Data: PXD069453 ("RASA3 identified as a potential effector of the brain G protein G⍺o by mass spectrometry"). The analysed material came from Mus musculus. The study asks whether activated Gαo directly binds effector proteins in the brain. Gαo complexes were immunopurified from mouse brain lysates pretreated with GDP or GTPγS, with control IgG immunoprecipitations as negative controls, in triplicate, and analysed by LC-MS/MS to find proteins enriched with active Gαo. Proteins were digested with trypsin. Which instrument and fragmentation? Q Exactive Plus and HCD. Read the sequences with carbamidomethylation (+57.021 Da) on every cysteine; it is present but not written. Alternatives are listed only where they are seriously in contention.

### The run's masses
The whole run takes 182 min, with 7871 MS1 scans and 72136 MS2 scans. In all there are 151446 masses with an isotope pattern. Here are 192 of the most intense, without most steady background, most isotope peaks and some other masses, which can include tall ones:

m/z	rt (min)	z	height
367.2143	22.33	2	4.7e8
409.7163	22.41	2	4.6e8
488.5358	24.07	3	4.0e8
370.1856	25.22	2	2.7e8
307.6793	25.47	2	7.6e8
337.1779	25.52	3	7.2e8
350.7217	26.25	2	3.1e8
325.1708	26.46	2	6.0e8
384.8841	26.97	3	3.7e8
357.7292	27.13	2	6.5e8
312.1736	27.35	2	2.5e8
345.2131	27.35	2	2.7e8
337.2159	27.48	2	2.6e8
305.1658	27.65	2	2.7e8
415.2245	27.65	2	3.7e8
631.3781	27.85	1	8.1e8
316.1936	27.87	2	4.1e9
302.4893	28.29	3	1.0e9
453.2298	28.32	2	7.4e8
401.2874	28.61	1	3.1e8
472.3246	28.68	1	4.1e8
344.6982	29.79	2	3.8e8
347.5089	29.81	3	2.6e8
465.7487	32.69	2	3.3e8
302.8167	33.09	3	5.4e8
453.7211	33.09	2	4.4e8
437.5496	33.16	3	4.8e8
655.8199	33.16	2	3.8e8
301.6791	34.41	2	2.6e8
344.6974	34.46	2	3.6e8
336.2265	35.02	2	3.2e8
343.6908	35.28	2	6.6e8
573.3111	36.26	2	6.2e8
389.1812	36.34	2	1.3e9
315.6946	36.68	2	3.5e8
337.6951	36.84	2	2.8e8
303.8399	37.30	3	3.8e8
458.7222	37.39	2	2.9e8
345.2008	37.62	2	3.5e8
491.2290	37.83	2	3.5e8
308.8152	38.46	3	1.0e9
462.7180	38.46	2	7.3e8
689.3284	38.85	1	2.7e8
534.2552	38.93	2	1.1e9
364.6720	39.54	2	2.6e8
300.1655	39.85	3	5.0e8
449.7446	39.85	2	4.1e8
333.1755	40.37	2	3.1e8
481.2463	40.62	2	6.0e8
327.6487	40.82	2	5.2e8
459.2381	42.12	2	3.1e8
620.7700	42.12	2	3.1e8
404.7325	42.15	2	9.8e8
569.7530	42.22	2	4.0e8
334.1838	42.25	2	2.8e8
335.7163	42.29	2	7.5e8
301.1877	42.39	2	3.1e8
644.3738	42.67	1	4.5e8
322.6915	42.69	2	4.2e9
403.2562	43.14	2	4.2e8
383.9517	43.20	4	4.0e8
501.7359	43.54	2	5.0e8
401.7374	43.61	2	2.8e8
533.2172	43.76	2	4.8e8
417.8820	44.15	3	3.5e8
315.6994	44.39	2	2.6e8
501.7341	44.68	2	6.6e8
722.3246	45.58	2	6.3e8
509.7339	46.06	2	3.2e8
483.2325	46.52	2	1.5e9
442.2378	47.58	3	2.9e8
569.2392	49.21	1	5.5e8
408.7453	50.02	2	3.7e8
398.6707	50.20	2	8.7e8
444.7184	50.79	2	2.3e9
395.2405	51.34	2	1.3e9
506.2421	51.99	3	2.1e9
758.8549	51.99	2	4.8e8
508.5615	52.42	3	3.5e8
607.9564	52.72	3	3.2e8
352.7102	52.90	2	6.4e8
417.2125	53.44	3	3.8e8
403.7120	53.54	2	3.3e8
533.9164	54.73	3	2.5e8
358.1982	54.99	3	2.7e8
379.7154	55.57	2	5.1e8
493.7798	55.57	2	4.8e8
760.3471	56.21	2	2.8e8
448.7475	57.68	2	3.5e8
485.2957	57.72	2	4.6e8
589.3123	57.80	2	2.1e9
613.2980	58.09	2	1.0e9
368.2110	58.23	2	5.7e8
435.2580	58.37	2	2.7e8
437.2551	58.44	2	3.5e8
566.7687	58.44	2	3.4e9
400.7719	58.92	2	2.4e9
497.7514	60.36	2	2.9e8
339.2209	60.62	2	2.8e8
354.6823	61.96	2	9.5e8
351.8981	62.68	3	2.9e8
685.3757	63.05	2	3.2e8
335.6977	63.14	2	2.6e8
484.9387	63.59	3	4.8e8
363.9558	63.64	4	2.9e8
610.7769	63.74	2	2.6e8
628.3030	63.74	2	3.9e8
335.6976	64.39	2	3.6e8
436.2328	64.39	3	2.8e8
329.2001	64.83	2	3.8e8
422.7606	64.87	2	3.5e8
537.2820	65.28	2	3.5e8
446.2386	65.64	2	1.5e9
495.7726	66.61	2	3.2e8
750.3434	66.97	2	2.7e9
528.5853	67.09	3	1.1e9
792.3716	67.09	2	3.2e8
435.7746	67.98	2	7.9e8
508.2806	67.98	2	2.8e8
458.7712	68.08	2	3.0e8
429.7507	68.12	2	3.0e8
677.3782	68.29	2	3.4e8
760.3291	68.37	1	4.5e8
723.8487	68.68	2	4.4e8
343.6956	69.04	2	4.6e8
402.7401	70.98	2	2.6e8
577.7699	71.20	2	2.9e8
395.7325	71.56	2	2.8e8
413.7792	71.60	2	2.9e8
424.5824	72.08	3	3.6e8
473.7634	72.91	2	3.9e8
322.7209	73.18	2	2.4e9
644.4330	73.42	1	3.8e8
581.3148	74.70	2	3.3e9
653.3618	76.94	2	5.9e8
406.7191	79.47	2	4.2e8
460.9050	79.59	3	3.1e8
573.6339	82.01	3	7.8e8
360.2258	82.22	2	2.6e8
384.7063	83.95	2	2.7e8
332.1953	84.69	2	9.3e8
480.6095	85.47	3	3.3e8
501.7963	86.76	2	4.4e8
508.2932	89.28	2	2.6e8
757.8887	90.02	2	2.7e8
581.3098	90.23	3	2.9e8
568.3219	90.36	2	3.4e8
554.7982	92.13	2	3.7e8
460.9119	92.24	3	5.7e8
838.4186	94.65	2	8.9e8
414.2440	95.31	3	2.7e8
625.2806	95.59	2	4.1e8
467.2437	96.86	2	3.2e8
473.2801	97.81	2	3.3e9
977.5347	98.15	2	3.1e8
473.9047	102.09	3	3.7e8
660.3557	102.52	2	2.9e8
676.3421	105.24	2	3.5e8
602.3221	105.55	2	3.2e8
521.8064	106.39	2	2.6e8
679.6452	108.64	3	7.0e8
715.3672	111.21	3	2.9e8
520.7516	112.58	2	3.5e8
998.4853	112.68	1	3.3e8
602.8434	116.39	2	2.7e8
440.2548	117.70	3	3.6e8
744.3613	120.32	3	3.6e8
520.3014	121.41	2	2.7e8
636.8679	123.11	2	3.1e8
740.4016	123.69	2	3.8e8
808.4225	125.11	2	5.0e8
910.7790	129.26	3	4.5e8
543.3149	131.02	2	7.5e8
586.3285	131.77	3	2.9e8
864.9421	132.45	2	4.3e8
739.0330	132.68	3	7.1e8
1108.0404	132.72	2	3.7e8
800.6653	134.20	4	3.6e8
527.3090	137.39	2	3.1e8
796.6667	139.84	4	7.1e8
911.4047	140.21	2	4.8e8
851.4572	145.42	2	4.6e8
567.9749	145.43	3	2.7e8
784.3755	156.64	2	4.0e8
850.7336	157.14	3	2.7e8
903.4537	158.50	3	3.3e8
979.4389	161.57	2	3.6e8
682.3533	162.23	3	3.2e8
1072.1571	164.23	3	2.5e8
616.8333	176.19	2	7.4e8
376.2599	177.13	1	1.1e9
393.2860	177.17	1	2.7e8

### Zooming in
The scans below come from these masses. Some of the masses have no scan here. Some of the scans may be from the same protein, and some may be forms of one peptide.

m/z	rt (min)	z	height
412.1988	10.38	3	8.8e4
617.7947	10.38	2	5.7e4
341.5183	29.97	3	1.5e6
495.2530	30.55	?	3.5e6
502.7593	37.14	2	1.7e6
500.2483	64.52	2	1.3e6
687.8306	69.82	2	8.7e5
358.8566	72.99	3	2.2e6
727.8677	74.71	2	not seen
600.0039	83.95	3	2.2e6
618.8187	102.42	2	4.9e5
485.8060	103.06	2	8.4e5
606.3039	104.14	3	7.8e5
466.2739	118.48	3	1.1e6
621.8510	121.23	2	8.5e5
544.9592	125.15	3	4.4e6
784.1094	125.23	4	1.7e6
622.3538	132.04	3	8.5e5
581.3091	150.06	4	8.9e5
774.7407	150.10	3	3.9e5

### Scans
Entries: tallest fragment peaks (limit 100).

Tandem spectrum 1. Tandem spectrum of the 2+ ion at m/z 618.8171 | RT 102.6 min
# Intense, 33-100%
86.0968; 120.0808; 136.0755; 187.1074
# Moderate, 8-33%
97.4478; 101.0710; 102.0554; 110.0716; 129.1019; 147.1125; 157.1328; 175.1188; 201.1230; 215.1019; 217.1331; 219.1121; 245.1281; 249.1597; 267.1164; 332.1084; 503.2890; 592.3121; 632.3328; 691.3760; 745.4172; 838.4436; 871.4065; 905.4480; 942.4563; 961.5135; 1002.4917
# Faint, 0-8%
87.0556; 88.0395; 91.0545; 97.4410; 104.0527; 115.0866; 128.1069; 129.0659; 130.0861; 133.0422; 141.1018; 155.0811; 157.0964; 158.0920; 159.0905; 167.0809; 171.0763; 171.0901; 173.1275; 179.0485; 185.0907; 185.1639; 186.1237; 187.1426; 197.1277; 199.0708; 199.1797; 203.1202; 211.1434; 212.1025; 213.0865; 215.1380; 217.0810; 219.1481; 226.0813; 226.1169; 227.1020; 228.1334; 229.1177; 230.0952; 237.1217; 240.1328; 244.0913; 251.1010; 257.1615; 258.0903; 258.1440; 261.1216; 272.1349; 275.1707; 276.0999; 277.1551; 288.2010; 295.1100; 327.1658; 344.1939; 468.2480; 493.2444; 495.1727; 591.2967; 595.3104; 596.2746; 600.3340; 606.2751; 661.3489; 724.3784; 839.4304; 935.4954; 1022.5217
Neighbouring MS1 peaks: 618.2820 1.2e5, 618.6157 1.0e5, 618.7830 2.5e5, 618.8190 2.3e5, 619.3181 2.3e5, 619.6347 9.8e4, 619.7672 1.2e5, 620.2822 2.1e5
Peptide call: DVSPFVVSMQK (prob. 99%)
Ions assigned: 88.0395: a1+, 101.0710: Imm-Q, 104.0527: Imm-M, 120.0808: Imm-F, 129.1019: y1-H2O+, 130.0861: y1-NH3+, 147.1125: y1+, 187.1074: a2+, 215.1019: b2+, 257.1615: y2-H2O+, 258.1440: y2-NH3+, 275.1707: y2+, 344.1939: int(PFV), 468.2480: y8++, 493.2444: y4+, 592.3121: y5+, 691.3760: y6+, 838.4436: y7+, 935.4954: y8+, 1022.5217: y9+

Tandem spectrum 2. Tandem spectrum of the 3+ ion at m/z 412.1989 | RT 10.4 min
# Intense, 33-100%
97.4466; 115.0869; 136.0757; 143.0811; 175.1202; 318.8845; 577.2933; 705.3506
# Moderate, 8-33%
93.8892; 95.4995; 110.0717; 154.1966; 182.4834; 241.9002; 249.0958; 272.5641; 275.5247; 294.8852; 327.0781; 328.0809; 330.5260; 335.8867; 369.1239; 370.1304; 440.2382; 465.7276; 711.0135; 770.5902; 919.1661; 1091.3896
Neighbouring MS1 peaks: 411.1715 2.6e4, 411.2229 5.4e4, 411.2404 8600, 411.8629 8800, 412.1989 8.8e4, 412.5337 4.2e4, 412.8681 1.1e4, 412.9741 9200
Peptide call: AAYSHQHQHR (prob. 99%)
Ions assigned: 110.0717: Imm-H, 115.0869: a2+, 136.0757: Imm-Y, 143.0811: b2+, 175.1202: y1+, 440.2382: y3+, 577.2933: y4+, 705.3506: y5+

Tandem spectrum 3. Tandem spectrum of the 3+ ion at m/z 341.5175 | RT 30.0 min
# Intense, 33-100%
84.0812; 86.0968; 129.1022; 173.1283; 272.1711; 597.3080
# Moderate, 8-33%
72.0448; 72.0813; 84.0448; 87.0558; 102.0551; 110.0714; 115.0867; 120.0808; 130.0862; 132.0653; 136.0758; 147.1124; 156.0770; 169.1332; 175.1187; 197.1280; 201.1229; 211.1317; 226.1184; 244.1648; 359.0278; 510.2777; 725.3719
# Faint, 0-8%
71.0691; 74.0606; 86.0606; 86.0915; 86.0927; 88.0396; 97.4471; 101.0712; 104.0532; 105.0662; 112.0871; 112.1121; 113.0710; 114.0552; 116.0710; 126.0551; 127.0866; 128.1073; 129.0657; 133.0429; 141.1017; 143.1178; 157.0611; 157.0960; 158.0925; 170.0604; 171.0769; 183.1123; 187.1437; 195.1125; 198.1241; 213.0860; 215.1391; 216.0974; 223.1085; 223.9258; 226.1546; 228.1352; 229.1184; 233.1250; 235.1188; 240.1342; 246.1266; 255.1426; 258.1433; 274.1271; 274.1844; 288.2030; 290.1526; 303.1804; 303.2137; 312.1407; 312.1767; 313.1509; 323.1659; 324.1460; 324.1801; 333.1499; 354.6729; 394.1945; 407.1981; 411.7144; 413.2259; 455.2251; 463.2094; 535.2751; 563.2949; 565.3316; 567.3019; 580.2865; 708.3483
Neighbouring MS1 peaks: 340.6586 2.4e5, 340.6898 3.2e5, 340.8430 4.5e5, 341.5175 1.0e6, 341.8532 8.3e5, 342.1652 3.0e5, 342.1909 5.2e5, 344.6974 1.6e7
Peptide call: SLPQSPTHR (prob. 99%)
Ions assigned: 74.0606: Imm-T, 84.0448: Imm-Q-NH3, 86.0968: Imm-L/I, 101.0712: Imm-Q, 110.0714: Imm-H, 112.0871: Imm-R-NH3, 158.0925: y1-NH3+, 173.1283: a2+, 175.1187: y1+, 183.1123: b2-H2O+, 201.1229: b2+, 290.1526: y5-H2O++, 312.1767: y2+, 313.1509: int(PQS), 354.6729: y6-NH3++, 411.7144: y7++, 413.2259: y3+, 510.2777: y4+, 580.2865: y5-NH3+, 597.3080: y5+, 708.3483: y6-NH3+, 725.3719: y6+

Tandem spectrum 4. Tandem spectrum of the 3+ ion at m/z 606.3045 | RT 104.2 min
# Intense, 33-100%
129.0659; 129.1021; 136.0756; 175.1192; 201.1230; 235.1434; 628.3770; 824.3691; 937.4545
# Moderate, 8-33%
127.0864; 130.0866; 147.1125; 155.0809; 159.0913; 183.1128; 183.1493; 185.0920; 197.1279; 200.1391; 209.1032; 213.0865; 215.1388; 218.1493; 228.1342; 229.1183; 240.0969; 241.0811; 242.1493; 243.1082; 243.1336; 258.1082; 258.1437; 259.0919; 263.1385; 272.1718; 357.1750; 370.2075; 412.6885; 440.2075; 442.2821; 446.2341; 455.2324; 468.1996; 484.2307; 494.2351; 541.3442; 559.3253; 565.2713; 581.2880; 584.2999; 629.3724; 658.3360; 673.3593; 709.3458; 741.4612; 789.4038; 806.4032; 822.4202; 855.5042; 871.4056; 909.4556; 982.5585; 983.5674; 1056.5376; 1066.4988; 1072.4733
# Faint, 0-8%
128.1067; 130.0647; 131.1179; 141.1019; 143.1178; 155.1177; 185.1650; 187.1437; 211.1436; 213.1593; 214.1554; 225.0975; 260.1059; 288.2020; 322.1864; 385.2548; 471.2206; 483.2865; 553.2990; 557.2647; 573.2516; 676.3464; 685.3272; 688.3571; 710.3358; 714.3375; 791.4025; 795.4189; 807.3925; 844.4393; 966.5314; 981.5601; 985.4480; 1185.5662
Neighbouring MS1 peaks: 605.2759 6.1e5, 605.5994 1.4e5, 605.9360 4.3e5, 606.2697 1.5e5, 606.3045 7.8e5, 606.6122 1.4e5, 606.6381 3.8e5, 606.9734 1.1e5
Peptide call: YVLQQLSNWQDAHSK (prob. 99%)
Ions assigned: 129.1021: y1-H2O+, 130.0866: y1-NH3+, 136.0756: Imm-Y, 147.1125: y1+, 159.0913: Imm-W, 235.1434: a2+, 263.1385: b2+, 557.2647: y5+, 685.3272: y6+, 871.4056: y7+, 985.4480: y8+, 1072.4733: y9+, 1185.5662: y10+

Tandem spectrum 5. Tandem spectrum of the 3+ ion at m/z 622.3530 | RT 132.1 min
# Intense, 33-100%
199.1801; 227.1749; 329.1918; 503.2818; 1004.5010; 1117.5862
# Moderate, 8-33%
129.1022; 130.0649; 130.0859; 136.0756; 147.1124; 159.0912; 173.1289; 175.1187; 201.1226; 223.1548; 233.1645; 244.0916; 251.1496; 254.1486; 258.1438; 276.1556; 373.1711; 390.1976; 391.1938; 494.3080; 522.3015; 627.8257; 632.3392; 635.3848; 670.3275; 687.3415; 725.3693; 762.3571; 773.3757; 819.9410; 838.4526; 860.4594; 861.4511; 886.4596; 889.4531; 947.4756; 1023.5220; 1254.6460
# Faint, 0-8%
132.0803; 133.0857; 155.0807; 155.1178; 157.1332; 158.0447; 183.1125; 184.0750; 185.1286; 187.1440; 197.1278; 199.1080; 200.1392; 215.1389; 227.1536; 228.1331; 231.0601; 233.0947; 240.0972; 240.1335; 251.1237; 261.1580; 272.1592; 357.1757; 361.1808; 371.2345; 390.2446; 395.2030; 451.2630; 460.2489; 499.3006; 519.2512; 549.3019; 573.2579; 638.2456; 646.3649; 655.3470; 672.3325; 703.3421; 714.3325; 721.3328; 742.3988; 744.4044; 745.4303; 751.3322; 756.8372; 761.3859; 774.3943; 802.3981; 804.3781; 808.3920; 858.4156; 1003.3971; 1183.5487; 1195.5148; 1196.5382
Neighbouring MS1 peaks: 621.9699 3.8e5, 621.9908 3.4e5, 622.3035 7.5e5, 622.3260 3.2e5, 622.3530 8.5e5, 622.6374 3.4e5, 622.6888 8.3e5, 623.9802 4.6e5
Peptide call: IIASILHLGSVEIQSER (prob. 99%)
Ions assigned: 175.1187: y1+, 199.1801: a2+, 227.1749: b2+, 240.1335: int(LGS-H2O), 251.1237: y4-H2O++, 254.1486: int(IAS-H2O), 258.1438: int(LGS), 272.1592: int(IAS), 373.1711: int(GSVE), 391.1938: y3+, 395.2030: int(HLGS), 451.2630: int(SILH), 494.3080: b10-H2O++, 519.2512: y4+, 627.8257: y11++, 632.3392: y5+, 761.3859: y6+, 819.9410: y15++, 860.4594: y7+, 947.4756: y8+, 1004.5010: y9+, 1117.5862: y10+, 1254.6460: y11+

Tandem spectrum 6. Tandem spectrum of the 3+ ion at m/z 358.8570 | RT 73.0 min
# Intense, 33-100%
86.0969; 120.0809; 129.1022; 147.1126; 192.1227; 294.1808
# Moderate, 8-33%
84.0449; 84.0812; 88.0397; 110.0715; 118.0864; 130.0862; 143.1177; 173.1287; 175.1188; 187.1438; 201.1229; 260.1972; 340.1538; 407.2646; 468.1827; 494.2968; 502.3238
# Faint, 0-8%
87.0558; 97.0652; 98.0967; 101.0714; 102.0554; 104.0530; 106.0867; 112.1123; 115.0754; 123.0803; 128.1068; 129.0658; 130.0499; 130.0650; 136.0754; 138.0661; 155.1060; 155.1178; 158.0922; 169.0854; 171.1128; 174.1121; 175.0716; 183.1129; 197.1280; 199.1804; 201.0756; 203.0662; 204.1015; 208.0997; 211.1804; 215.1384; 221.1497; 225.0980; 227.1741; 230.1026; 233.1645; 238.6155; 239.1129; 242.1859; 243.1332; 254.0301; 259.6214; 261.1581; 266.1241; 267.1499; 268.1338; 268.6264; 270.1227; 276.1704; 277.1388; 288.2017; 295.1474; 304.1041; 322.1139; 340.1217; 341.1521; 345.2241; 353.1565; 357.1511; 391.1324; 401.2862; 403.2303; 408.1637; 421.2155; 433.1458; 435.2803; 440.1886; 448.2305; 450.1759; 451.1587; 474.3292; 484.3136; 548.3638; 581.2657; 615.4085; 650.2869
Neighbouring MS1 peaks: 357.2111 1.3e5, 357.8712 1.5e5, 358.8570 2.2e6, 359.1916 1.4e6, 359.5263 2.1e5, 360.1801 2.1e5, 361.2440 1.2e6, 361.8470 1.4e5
Peptide call: DSHQISIFK (prob. 99%)
Ions assigned: 84.0449: Imm-Q-NH3, 84.0812: Imm-K-NH3, 86.0969: Imm-L/I, 88.0397: a1+, 101.0714: Imm-Q, 110.0715: Imm-H, 120.0809: Imm-F, 129.1022: y1-H2O+, 130.0862: y1-NH3+, 147.1126: y1+, 173.1287: int(IS-CO), 175.0716: a2+, 183.1129: int(IS-H2O), 201.1229: int(IS), 203.0662: b2+, 225.0980: int(SH), 233.1645: int(IF-CO), 261.1581: int(IF), 266.1241: int(HQ), 276.1704: y2-H2O+, 294.1808: y2+, 322.1139: b3-H2O+, 340.1217: b3+, 353.1565: int(SHQ), 407.2646: y3+, 440.1886: a4+, 450.1759: b4-H2O+, 451.1587: b4-NH3+, 468.1827: b4+, 494.2968: y4+, 581.2657: b5+, 650.2869: b6-H2O+

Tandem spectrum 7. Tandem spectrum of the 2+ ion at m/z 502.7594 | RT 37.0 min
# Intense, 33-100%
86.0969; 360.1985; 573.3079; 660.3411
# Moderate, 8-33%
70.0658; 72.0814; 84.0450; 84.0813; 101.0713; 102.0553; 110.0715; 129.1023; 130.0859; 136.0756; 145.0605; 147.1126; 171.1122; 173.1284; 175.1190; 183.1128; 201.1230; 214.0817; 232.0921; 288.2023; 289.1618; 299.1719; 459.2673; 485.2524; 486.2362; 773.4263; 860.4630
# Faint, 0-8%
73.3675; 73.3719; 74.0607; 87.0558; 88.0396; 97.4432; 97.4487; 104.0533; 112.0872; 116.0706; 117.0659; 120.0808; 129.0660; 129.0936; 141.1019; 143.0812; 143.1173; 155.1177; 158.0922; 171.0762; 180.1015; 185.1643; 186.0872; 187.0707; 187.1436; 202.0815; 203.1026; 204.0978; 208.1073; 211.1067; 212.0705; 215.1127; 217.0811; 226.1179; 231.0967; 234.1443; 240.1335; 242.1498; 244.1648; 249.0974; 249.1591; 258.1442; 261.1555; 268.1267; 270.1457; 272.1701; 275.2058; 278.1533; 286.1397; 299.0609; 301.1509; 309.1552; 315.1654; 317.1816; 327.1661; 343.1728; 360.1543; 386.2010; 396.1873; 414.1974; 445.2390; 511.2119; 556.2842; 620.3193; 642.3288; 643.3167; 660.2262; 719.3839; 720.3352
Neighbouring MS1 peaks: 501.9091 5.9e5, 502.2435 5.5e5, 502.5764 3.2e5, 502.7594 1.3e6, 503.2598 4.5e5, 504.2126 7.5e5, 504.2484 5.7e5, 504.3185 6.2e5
Peptide call: SGSLSNVAGGR (prob. 99%)
Ions assigned: 72.0814: Imm-V, 86.0969: Imm-L/I, 87.0558: Imm-N, 101.0713: int(AG-CO), 112.0872: Imm-R-NH3, 117.0659: a2+, 129.0660: int(AG), 143.1173: int(VA-CO), 145.0605: b2+, 158.0922: y1-NH3+, 171.1122: int(VA), 173.1284: int(SL-CO), 175.1190: y1+, 183.1128: int(SL-H2O), 186.0872: int(AGG), 201.1230: int(SL), 202.0815: int(SN), 204.0978: a3+, 214.0817: b3-H2O+, 215.1127: y2-NH3+, 232.0921: b3+, 240.1335: int(GSL-H2O), 258.1442: int(GSL), 289.1618: y3+, 301.1509: int(SNV), 315.1654: int(LSN), 327.1661: b4-H2O+, 343.1728: y4-NH3+, 360.1985: y4+, 414.1974: b5-H2O+, 459.2673: y5+, 556.2842: y6-NH3+, 573.3079: y6+, 642.3288: y7-H2O+, 643.3167: y7-NH3+, 660.3411: y7+, 773.4263: y8+, 860.4630: y9+

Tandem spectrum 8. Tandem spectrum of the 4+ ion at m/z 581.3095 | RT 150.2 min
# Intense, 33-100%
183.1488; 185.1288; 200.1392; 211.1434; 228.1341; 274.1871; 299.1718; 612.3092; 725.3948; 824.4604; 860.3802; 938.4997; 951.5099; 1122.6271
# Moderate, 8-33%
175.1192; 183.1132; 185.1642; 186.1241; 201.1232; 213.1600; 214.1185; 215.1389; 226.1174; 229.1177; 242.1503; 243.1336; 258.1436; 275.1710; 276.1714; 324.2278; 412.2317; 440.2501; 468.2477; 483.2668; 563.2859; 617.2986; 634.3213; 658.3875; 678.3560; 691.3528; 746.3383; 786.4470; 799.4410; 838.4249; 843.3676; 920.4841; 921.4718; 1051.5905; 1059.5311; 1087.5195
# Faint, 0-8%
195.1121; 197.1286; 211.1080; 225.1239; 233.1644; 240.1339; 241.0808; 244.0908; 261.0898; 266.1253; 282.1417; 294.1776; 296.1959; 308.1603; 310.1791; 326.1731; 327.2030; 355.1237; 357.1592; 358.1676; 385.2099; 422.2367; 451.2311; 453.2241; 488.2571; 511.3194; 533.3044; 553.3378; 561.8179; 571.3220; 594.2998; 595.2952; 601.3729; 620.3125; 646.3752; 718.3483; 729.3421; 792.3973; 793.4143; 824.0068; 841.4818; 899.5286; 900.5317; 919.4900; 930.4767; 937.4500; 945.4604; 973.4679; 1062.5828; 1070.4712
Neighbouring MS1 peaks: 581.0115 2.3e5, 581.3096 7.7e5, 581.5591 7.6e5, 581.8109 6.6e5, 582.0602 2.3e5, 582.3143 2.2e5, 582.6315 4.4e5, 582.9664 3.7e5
Peptide call: MKDLEENLNIAINVIEAHQK (prob. 99%)
Ions assigned: 258.1436: y2-NH3+, 275.1710: y2+, 299.1718: int(NIA), 327.2030: int(INV), 357.1592: b3-H2O+, 412.2317: y3+, 451.2311: int(IEAH), 483.2668: y4+, 488.2571: b4+, 561.8179: y10++, 594.2998: y5-H2O+, 612.3092: y5+, 617.2986: b5+, 718.3483: a6+, 725.3948: y6+, 746.3383: b6+, 824.4604: y7+, 843.3676: b7-NH3+, 860.3802: b7+, 920.4841: b16++, 921.4718: y8-NH3+, 938.4997: y8+, 973.4679: b8+, 1051.5905: y9+, 1070.4712: b9-NH3+, 1087.5195: b9+, 1122.6271: y10+

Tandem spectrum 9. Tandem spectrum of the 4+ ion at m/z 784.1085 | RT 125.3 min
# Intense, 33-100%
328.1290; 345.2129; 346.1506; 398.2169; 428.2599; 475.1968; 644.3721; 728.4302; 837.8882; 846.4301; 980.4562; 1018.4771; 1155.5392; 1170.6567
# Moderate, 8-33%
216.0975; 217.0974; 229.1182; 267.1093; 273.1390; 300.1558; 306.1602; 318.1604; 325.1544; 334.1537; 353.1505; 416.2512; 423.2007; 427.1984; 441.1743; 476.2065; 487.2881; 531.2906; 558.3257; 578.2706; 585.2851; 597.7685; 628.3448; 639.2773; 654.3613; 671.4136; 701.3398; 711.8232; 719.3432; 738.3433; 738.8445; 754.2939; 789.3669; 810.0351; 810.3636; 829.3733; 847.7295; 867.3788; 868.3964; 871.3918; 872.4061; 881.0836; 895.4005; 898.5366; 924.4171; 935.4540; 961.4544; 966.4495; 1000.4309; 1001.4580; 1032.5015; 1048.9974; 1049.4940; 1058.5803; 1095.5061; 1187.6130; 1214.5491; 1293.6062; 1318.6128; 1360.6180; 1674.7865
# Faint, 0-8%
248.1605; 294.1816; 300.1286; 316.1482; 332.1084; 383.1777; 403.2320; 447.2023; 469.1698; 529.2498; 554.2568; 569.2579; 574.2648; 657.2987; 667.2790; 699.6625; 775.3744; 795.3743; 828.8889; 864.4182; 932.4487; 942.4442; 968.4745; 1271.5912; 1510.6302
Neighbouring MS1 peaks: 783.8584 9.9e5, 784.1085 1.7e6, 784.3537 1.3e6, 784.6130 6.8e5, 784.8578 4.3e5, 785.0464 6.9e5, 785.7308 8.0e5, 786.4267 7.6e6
Peptide call: FWEVISDEHGIDQTGTYHGDSDLQLDR (prob. 75%)
Ions assigned: 306.1602: a2+, 316.1482: b2-H2O+, 332.1084: int(SDE), 334.1537: b2+, 403.2320: y3+, 423.2007: int(HGID), 469.1698: int(SDEH), 531.2906: y4+, 569.2579: y15+++, 578.2706: y10++, 644.3721: y5+, 657.2987: b11++, 738.8445: y13++, 789.3669: y14++, 829.3733: b14++, 846.4301: y7+, 868.3964: b23+++, 961.4544: y8+, 1001.4580: y9-NH3+, 1018.4771: y9+, 1155.5392: y10+, 1318.6128: y11+

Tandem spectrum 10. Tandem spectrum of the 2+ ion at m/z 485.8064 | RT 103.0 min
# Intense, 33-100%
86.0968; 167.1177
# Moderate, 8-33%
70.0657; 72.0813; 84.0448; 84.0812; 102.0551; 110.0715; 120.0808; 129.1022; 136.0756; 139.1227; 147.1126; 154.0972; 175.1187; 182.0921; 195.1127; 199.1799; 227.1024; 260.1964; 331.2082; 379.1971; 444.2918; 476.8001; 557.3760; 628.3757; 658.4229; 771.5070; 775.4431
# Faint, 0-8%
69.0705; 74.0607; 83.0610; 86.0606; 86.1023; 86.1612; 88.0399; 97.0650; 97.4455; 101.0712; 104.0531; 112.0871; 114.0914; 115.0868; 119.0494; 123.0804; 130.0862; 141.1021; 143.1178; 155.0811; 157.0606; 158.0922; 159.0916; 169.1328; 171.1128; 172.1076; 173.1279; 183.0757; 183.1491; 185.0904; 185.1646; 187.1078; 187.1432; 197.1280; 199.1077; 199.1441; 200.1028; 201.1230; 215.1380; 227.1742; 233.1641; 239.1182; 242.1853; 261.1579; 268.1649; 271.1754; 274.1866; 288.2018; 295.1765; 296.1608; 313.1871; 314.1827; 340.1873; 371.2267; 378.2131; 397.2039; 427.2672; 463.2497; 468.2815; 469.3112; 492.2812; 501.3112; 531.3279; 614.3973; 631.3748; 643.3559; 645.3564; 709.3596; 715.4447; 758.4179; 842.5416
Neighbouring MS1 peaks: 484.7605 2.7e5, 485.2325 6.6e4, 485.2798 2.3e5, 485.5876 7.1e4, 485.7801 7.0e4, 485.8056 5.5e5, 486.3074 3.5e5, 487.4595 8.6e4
Peptide call: QALTLLGVR (prob. 99%)
Ions assigned: 72.0813: Imm-V, 74.0607: Imm-T, 84.0448: Imm-Q-NH3, 86.0968: Imm-L/I, 101.0712: a1+, 112.0871: Imm-R-NH3, 143.1178: int(LG-CO), 158.0922: y1-NH3+, 171.1128: int(LG), 172.1076: a2+, 175.1187: y1+, 182.0921: b2-H2O+, 183.0757: b2-NH3+, 187.1432: int(LT-CO), 197.1280: int(LT-H2O), 199.1799: int(LL-CO), 200.1028: b2+, 215.1380: int(LT), 227.1742: int(LL), 274.1866: y2+, 295.1765: b3-H2O+, 296.1608: b3-NH3+, 313.1871: b3+, 314.1827: y3-NH3+, 331.2082: y3+, 397.2039: b4-NH3+, 427.2672: y4-NH3+, 444.2918: y4+, 476.8001: precursor-H2O++, 557.3760: y5+, 658.4229: y6+, 771.5070: y7+, 842.5416: y8+

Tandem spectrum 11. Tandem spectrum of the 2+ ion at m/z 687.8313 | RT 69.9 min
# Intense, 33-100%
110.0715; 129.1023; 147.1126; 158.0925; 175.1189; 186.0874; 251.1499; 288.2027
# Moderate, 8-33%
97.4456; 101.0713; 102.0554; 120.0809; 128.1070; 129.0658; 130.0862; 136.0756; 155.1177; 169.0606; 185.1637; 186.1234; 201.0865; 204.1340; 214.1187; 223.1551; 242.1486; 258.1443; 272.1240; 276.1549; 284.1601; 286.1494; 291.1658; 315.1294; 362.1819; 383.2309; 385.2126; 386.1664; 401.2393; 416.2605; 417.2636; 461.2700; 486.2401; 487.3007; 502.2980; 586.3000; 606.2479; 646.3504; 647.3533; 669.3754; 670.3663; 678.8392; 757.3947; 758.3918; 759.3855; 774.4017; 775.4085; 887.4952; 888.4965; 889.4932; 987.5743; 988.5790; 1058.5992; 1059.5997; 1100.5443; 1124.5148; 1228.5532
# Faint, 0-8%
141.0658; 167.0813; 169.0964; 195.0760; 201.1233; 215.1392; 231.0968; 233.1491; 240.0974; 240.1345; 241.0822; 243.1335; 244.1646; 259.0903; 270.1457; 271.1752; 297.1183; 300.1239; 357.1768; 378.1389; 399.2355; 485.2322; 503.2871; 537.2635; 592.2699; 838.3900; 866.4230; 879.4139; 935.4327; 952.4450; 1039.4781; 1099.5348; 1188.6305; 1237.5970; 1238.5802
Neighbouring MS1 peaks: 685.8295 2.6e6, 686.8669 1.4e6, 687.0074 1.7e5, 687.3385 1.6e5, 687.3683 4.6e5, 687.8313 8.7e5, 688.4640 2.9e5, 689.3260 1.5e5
Peptide call: HLEETIDNFEK (prob. 99%)
Ions assigned: 102.0554: Imm-E, 110.0715: Imm-H, 120.0809: Imm-F, 129.1023: y1-H2O+, 130.0862: y1-NH3+, 147.1126: y1+, 223.1551: a2+, 251.1499: b2+, 258.1443: y2-H2O+, 276.1549: y2+, 362.1819: b6++, 537.2635: y4+, 592.2699: b5-H2O+, 838.3900: b7+, 866.4230: y7+, 952.4450: b8+, 1124.5148: y9+, 1228.5532: b10+, 1237.5970: y10+
Probably mixed in: NAEAVLQGQGLSGK, 2+, precursor 686.36. Ions: 186.0874: b2+, 204.1340: y2+, 291.1658: y3+, 315.1294: b3+, 386.1664: b4+, 461.2700: y5+, 485.2322: b5+, 646.3504: y7+, 887.4952: y9+

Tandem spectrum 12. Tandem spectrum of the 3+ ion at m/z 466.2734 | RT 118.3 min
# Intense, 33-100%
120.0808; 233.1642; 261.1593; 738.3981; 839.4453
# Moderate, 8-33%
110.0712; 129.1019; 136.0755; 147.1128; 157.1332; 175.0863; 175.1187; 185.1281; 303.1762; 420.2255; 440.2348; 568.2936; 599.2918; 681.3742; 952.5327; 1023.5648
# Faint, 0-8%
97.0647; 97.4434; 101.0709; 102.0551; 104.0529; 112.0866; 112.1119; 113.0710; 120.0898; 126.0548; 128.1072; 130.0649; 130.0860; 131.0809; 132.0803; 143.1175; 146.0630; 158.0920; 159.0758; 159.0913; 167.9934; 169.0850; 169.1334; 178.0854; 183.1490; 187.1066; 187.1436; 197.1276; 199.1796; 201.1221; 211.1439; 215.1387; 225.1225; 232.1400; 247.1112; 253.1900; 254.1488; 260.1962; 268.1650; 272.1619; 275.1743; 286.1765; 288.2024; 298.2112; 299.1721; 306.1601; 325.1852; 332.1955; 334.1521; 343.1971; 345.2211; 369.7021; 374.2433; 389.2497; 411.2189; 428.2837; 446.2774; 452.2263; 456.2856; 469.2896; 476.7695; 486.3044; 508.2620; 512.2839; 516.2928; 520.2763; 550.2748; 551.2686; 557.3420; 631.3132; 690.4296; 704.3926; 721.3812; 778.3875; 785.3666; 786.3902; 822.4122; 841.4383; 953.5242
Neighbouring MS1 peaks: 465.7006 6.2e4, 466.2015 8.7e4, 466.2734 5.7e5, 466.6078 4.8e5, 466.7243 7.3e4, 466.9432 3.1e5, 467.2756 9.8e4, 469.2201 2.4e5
Peptide call: LFIALTGLQHAGR (prob. 99%)
Ions assigned: 101.0709: Imm-Q, 110.0712: Imm-H, 112.0866: Imm-R-NH3, 120.0808: Imm-F, 131.0809: int(TG-CO), 157.1332: int(IA-CO), 158.0920: y1-NH3+, 159.0758: int(TG), 175.1187: y1+, 185.1281: int(IA), 187.1436: int(LT-CO), 197.1276: int(LT-H2O), 215.1387: int(LT), 232.1400: y2+, 233.1642: a2+, 254.1488: int(LTG-H2O), 261.1593: b2+, 268.1650: int(ALT-H2O), 272.1619: int(LTG), 286.1765: int(ALT), 298.2112: int(IAL), 299.1721: int(GLQ), 303.1762: y3+, 332.1955: int(FIA), 343.1971: int(ALTG), 369.7021: y7++, 374.2433: b3+, 411.2189: y8-H2O++, 420.2255: y8++, 440.2348: y4+, 476.7695: y9++, 512.2839: y10++, 551.2686: y5-NH3+, 568.2936: y5+, 681.3742: y6+, 738.3981: y7+, 822.4122: y8-NH3+, 839.4453: y8+, 952.5327: y9+, 1023.5648: y10+

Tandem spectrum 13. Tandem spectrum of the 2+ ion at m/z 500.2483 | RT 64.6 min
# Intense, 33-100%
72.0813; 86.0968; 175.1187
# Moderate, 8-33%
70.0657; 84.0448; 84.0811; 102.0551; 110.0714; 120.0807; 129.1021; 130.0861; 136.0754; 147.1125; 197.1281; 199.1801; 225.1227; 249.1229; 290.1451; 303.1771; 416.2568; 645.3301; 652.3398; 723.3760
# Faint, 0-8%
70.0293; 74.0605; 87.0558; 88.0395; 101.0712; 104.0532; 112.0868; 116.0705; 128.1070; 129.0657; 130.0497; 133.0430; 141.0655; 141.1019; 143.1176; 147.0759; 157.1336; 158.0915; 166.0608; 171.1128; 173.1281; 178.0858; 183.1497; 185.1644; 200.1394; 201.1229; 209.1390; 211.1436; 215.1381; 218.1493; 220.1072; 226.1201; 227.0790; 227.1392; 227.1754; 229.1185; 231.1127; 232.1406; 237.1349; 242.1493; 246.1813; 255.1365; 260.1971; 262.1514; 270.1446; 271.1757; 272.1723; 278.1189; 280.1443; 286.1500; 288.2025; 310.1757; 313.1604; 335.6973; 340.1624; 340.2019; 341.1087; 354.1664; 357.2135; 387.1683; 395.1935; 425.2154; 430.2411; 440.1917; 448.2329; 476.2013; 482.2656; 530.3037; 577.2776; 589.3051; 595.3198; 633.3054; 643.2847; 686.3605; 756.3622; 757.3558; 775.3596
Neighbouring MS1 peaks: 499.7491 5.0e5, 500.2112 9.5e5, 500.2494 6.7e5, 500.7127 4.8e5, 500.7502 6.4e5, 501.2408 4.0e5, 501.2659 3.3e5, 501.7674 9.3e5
Peptide call: EFAGGIYSR (prob. 99%)
Ions assigned: 84.0448: Imm-E-H2O, 86.0968: Imm-L/I, 102.0551: a1+, 112.0868: Imm-R-NH3, 120.0807: Imm-F, 136.0754: Imm-Y, 158.0915: y1-NH3+, 175.1187: y1+, 249.1229: a2+, 262.1514: y2+, 387.1683: b4-H2O+, 425.2154: y3+, 595.3198: y5+, 652.3398: y6+, 723.3760: y7+

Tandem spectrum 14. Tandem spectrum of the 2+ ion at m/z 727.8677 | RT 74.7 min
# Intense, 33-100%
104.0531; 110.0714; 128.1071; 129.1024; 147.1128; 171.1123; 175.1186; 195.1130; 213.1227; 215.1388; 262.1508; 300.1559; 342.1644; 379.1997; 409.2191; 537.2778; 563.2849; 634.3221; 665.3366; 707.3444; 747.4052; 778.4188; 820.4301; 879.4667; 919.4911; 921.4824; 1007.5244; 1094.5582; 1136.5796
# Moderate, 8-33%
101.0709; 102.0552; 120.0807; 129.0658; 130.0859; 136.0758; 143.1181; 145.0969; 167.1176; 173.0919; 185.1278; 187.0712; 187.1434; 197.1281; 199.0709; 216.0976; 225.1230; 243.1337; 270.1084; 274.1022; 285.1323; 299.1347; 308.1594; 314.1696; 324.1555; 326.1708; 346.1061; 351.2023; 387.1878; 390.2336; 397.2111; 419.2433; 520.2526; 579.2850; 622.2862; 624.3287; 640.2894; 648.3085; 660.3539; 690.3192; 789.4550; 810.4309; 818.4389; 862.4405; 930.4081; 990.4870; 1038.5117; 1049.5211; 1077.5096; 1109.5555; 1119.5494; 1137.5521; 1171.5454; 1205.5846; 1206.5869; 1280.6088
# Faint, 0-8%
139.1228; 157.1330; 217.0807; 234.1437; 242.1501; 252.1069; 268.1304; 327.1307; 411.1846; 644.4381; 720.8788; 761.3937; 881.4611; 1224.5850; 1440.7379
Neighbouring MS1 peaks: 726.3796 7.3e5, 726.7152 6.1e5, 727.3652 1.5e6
Peptide call: none found

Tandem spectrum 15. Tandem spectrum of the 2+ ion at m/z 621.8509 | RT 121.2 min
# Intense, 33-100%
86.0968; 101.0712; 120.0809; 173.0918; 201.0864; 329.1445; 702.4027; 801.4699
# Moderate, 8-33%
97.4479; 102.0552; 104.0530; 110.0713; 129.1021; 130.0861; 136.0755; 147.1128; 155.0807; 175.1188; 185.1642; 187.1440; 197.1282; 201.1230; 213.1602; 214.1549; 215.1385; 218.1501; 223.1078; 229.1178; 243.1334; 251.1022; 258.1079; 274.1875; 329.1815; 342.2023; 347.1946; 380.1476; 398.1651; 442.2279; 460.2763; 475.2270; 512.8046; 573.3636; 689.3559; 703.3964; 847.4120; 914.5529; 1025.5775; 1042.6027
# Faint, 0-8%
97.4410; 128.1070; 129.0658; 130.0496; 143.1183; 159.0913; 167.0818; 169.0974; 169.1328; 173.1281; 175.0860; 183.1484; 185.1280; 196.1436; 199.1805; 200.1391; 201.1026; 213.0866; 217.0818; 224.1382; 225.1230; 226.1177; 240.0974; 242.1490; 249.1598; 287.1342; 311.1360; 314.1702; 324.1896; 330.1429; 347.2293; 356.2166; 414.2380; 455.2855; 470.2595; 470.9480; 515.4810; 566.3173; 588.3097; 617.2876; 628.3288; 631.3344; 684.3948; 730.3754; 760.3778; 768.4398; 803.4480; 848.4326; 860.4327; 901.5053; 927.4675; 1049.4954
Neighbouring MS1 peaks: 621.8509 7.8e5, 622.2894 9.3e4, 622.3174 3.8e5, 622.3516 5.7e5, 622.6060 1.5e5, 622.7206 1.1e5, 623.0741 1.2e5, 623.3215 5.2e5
Peptide call: AEQLVEILEAK (prob. 99%)
Ions assigned: 86.0968: Imm-L/I, 101.0712: Imm-Q, 102.0552: Imm-E, 129.1021: y1-H2O+, 130.0861: y1-NH3+, 147.1128: y1+, 173.0918: a2+, 185.1642: int(LV-CO), 200.1391: y2-H2O+, 201.0864: b2+, 201.1230: y2-NH3+, 213.1602: int(LV), 214.1549: int(QL-CO), 215.1385: int(EI-CO), 218.1501: y2+, 225.1230: int(EI-H2O), 229.1178: int(VE), 240.0974: int(EQ-H2O), 242.1490: int(QL), 243.1334: int(EI), 258.1079: int(EQ), 311.1360: b3-H2O+, 314.1702: int(LEA), 324.1896: int(LVE-H2O), 329.1445: b3+, 329.1815: y3-H2O+, 342.2023: int(LVE), 347.1946: y3+, 356.2166: int(EIL), 442.2279: b4+, 455.2855: int(LVEI), 460.2763: y4+, 470.2595: int(EQLV), 512.8046: y9-H2O++, 573.3636: y5+, 684.3948: y6-H2O+, 702.4027: y6+, 801.4699: y7+, 914.5529: y8+, 1025.5775: y9-NH3+, 1042.6027: y9+

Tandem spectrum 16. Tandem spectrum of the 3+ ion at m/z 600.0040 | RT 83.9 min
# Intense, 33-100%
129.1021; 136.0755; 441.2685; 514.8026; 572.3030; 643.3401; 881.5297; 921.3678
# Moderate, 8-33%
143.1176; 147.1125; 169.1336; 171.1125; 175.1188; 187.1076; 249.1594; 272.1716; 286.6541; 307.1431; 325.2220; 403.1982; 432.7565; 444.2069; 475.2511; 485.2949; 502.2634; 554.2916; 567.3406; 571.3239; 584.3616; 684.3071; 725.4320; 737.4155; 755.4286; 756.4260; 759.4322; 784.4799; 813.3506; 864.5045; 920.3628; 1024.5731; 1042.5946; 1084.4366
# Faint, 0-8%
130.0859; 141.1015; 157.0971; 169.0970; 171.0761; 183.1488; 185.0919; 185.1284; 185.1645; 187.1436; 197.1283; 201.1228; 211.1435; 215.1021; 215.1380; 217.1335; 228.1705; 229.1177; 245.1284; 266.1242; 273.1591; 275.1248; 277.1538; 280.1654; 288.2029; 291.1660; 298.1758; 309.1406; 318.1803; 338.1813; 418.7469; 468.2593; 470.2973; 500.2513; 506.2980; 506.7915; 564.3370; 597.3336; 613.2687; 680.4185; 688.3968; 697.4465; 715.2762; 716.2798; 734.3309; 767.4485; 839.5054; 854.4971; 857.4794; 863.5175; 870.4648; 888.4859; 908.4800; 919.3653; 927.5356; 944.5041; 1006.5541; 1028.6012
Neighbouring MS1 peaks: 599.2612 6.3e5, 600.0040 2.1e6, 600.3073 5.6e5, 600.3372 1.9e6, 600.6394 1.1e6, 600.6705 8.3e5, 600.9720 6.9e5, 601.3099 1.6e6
Peptide call: VKLESPTVSTLAPPSSGK (prob. 99%)
Ions assigned: 129.1021: y1-H2O+, 130.0859: y1-NH3+, 147.1125: y1+, 187.1076: y2-NH3+, 211.1435: b2-NH3+, 228.1705: b2+, 273.1591: y3-H2O+, 280.1654: int(PTV-H2O), 286.6541: y6++, 291.1660: y3+, 298.1758: int(PTV), 418.7469: b8-H2O++, 470.2973: b4+, 475.2511: y5+, 554.2916: y6-H2O+, 572.3030: y6+, 643.3401: y7+, 737.4155: b7-H2O+, 755.4286: b7+, 756.4260: y8+, 854.4971: b8+, 857.4794: y9+, 944.5041: y10+, 1024.5731: b10-H2O+

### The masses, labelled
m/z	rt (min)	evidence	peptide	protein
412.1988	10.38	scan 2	AAYSHQHQHR	Dnajb14
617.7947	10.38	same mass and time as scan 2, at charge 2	AAYSHQHQHR	Dnajb14
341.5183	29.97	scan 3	SLPQSPTHR	Caskin1
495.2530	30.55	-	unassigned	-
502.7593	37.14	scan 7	SGSLSNVAGGR	Caskin1
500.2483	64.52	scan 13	EFAGGIYSR	Sanbr
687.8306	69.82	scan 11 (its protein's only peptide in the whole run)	HLEETIDNFEK	Cibar1 (rests on one peptide)
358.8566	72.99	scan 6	DSHQISIFK	Myo5b
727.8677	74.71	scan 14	unassigned	-
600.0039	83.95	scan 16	VKLESPTVSTLAPPSSGK	Pycr2
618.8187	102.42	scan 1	DVSPFVVSMQK	Sanbr
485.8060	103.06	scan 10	QALTLLGVR	Myo5b
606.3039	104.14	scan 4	YVLQQLSNWQDAHSK	Hap1
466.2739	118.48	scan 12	LFIALTGLQHAGR	Acad9
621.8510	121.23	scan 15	AEQLVEILEAK	Cyp46a1
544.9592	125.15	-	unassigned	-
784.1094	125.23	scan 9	FWEVISDEHGIDQTGTYHGDSDLQLDR (uncertain)	-
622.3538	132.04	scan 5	IIASILHLGSVEIQSER	Myo5b
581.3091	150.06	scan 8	MKDLEENLNIAINVIEAHQK	Atxn10
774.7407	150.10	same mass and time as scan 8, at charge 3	MKDLEENLNIAINVIEAHQK	Atxn10

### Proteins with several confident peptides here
- Scans 1 and 13: 2 peptides of SANT and BTB domain regulator of class switch recombination (Sanbr, Q68FF0). These scans cover residues 617-627 and 676-684 of its 718 residues.
- Scans 3 and 7: 2 peptides of Caskin-1 (Caskin1, Q6P9K8). These scans cover residues 388-398 and 824-832 of its 1431 residues.
- Scans 5, 6 and 10: 3 peptides of Unconventional myosin-Vb (Myo5b, P21271). These scans cover residues 310-344 of its 1818 residues.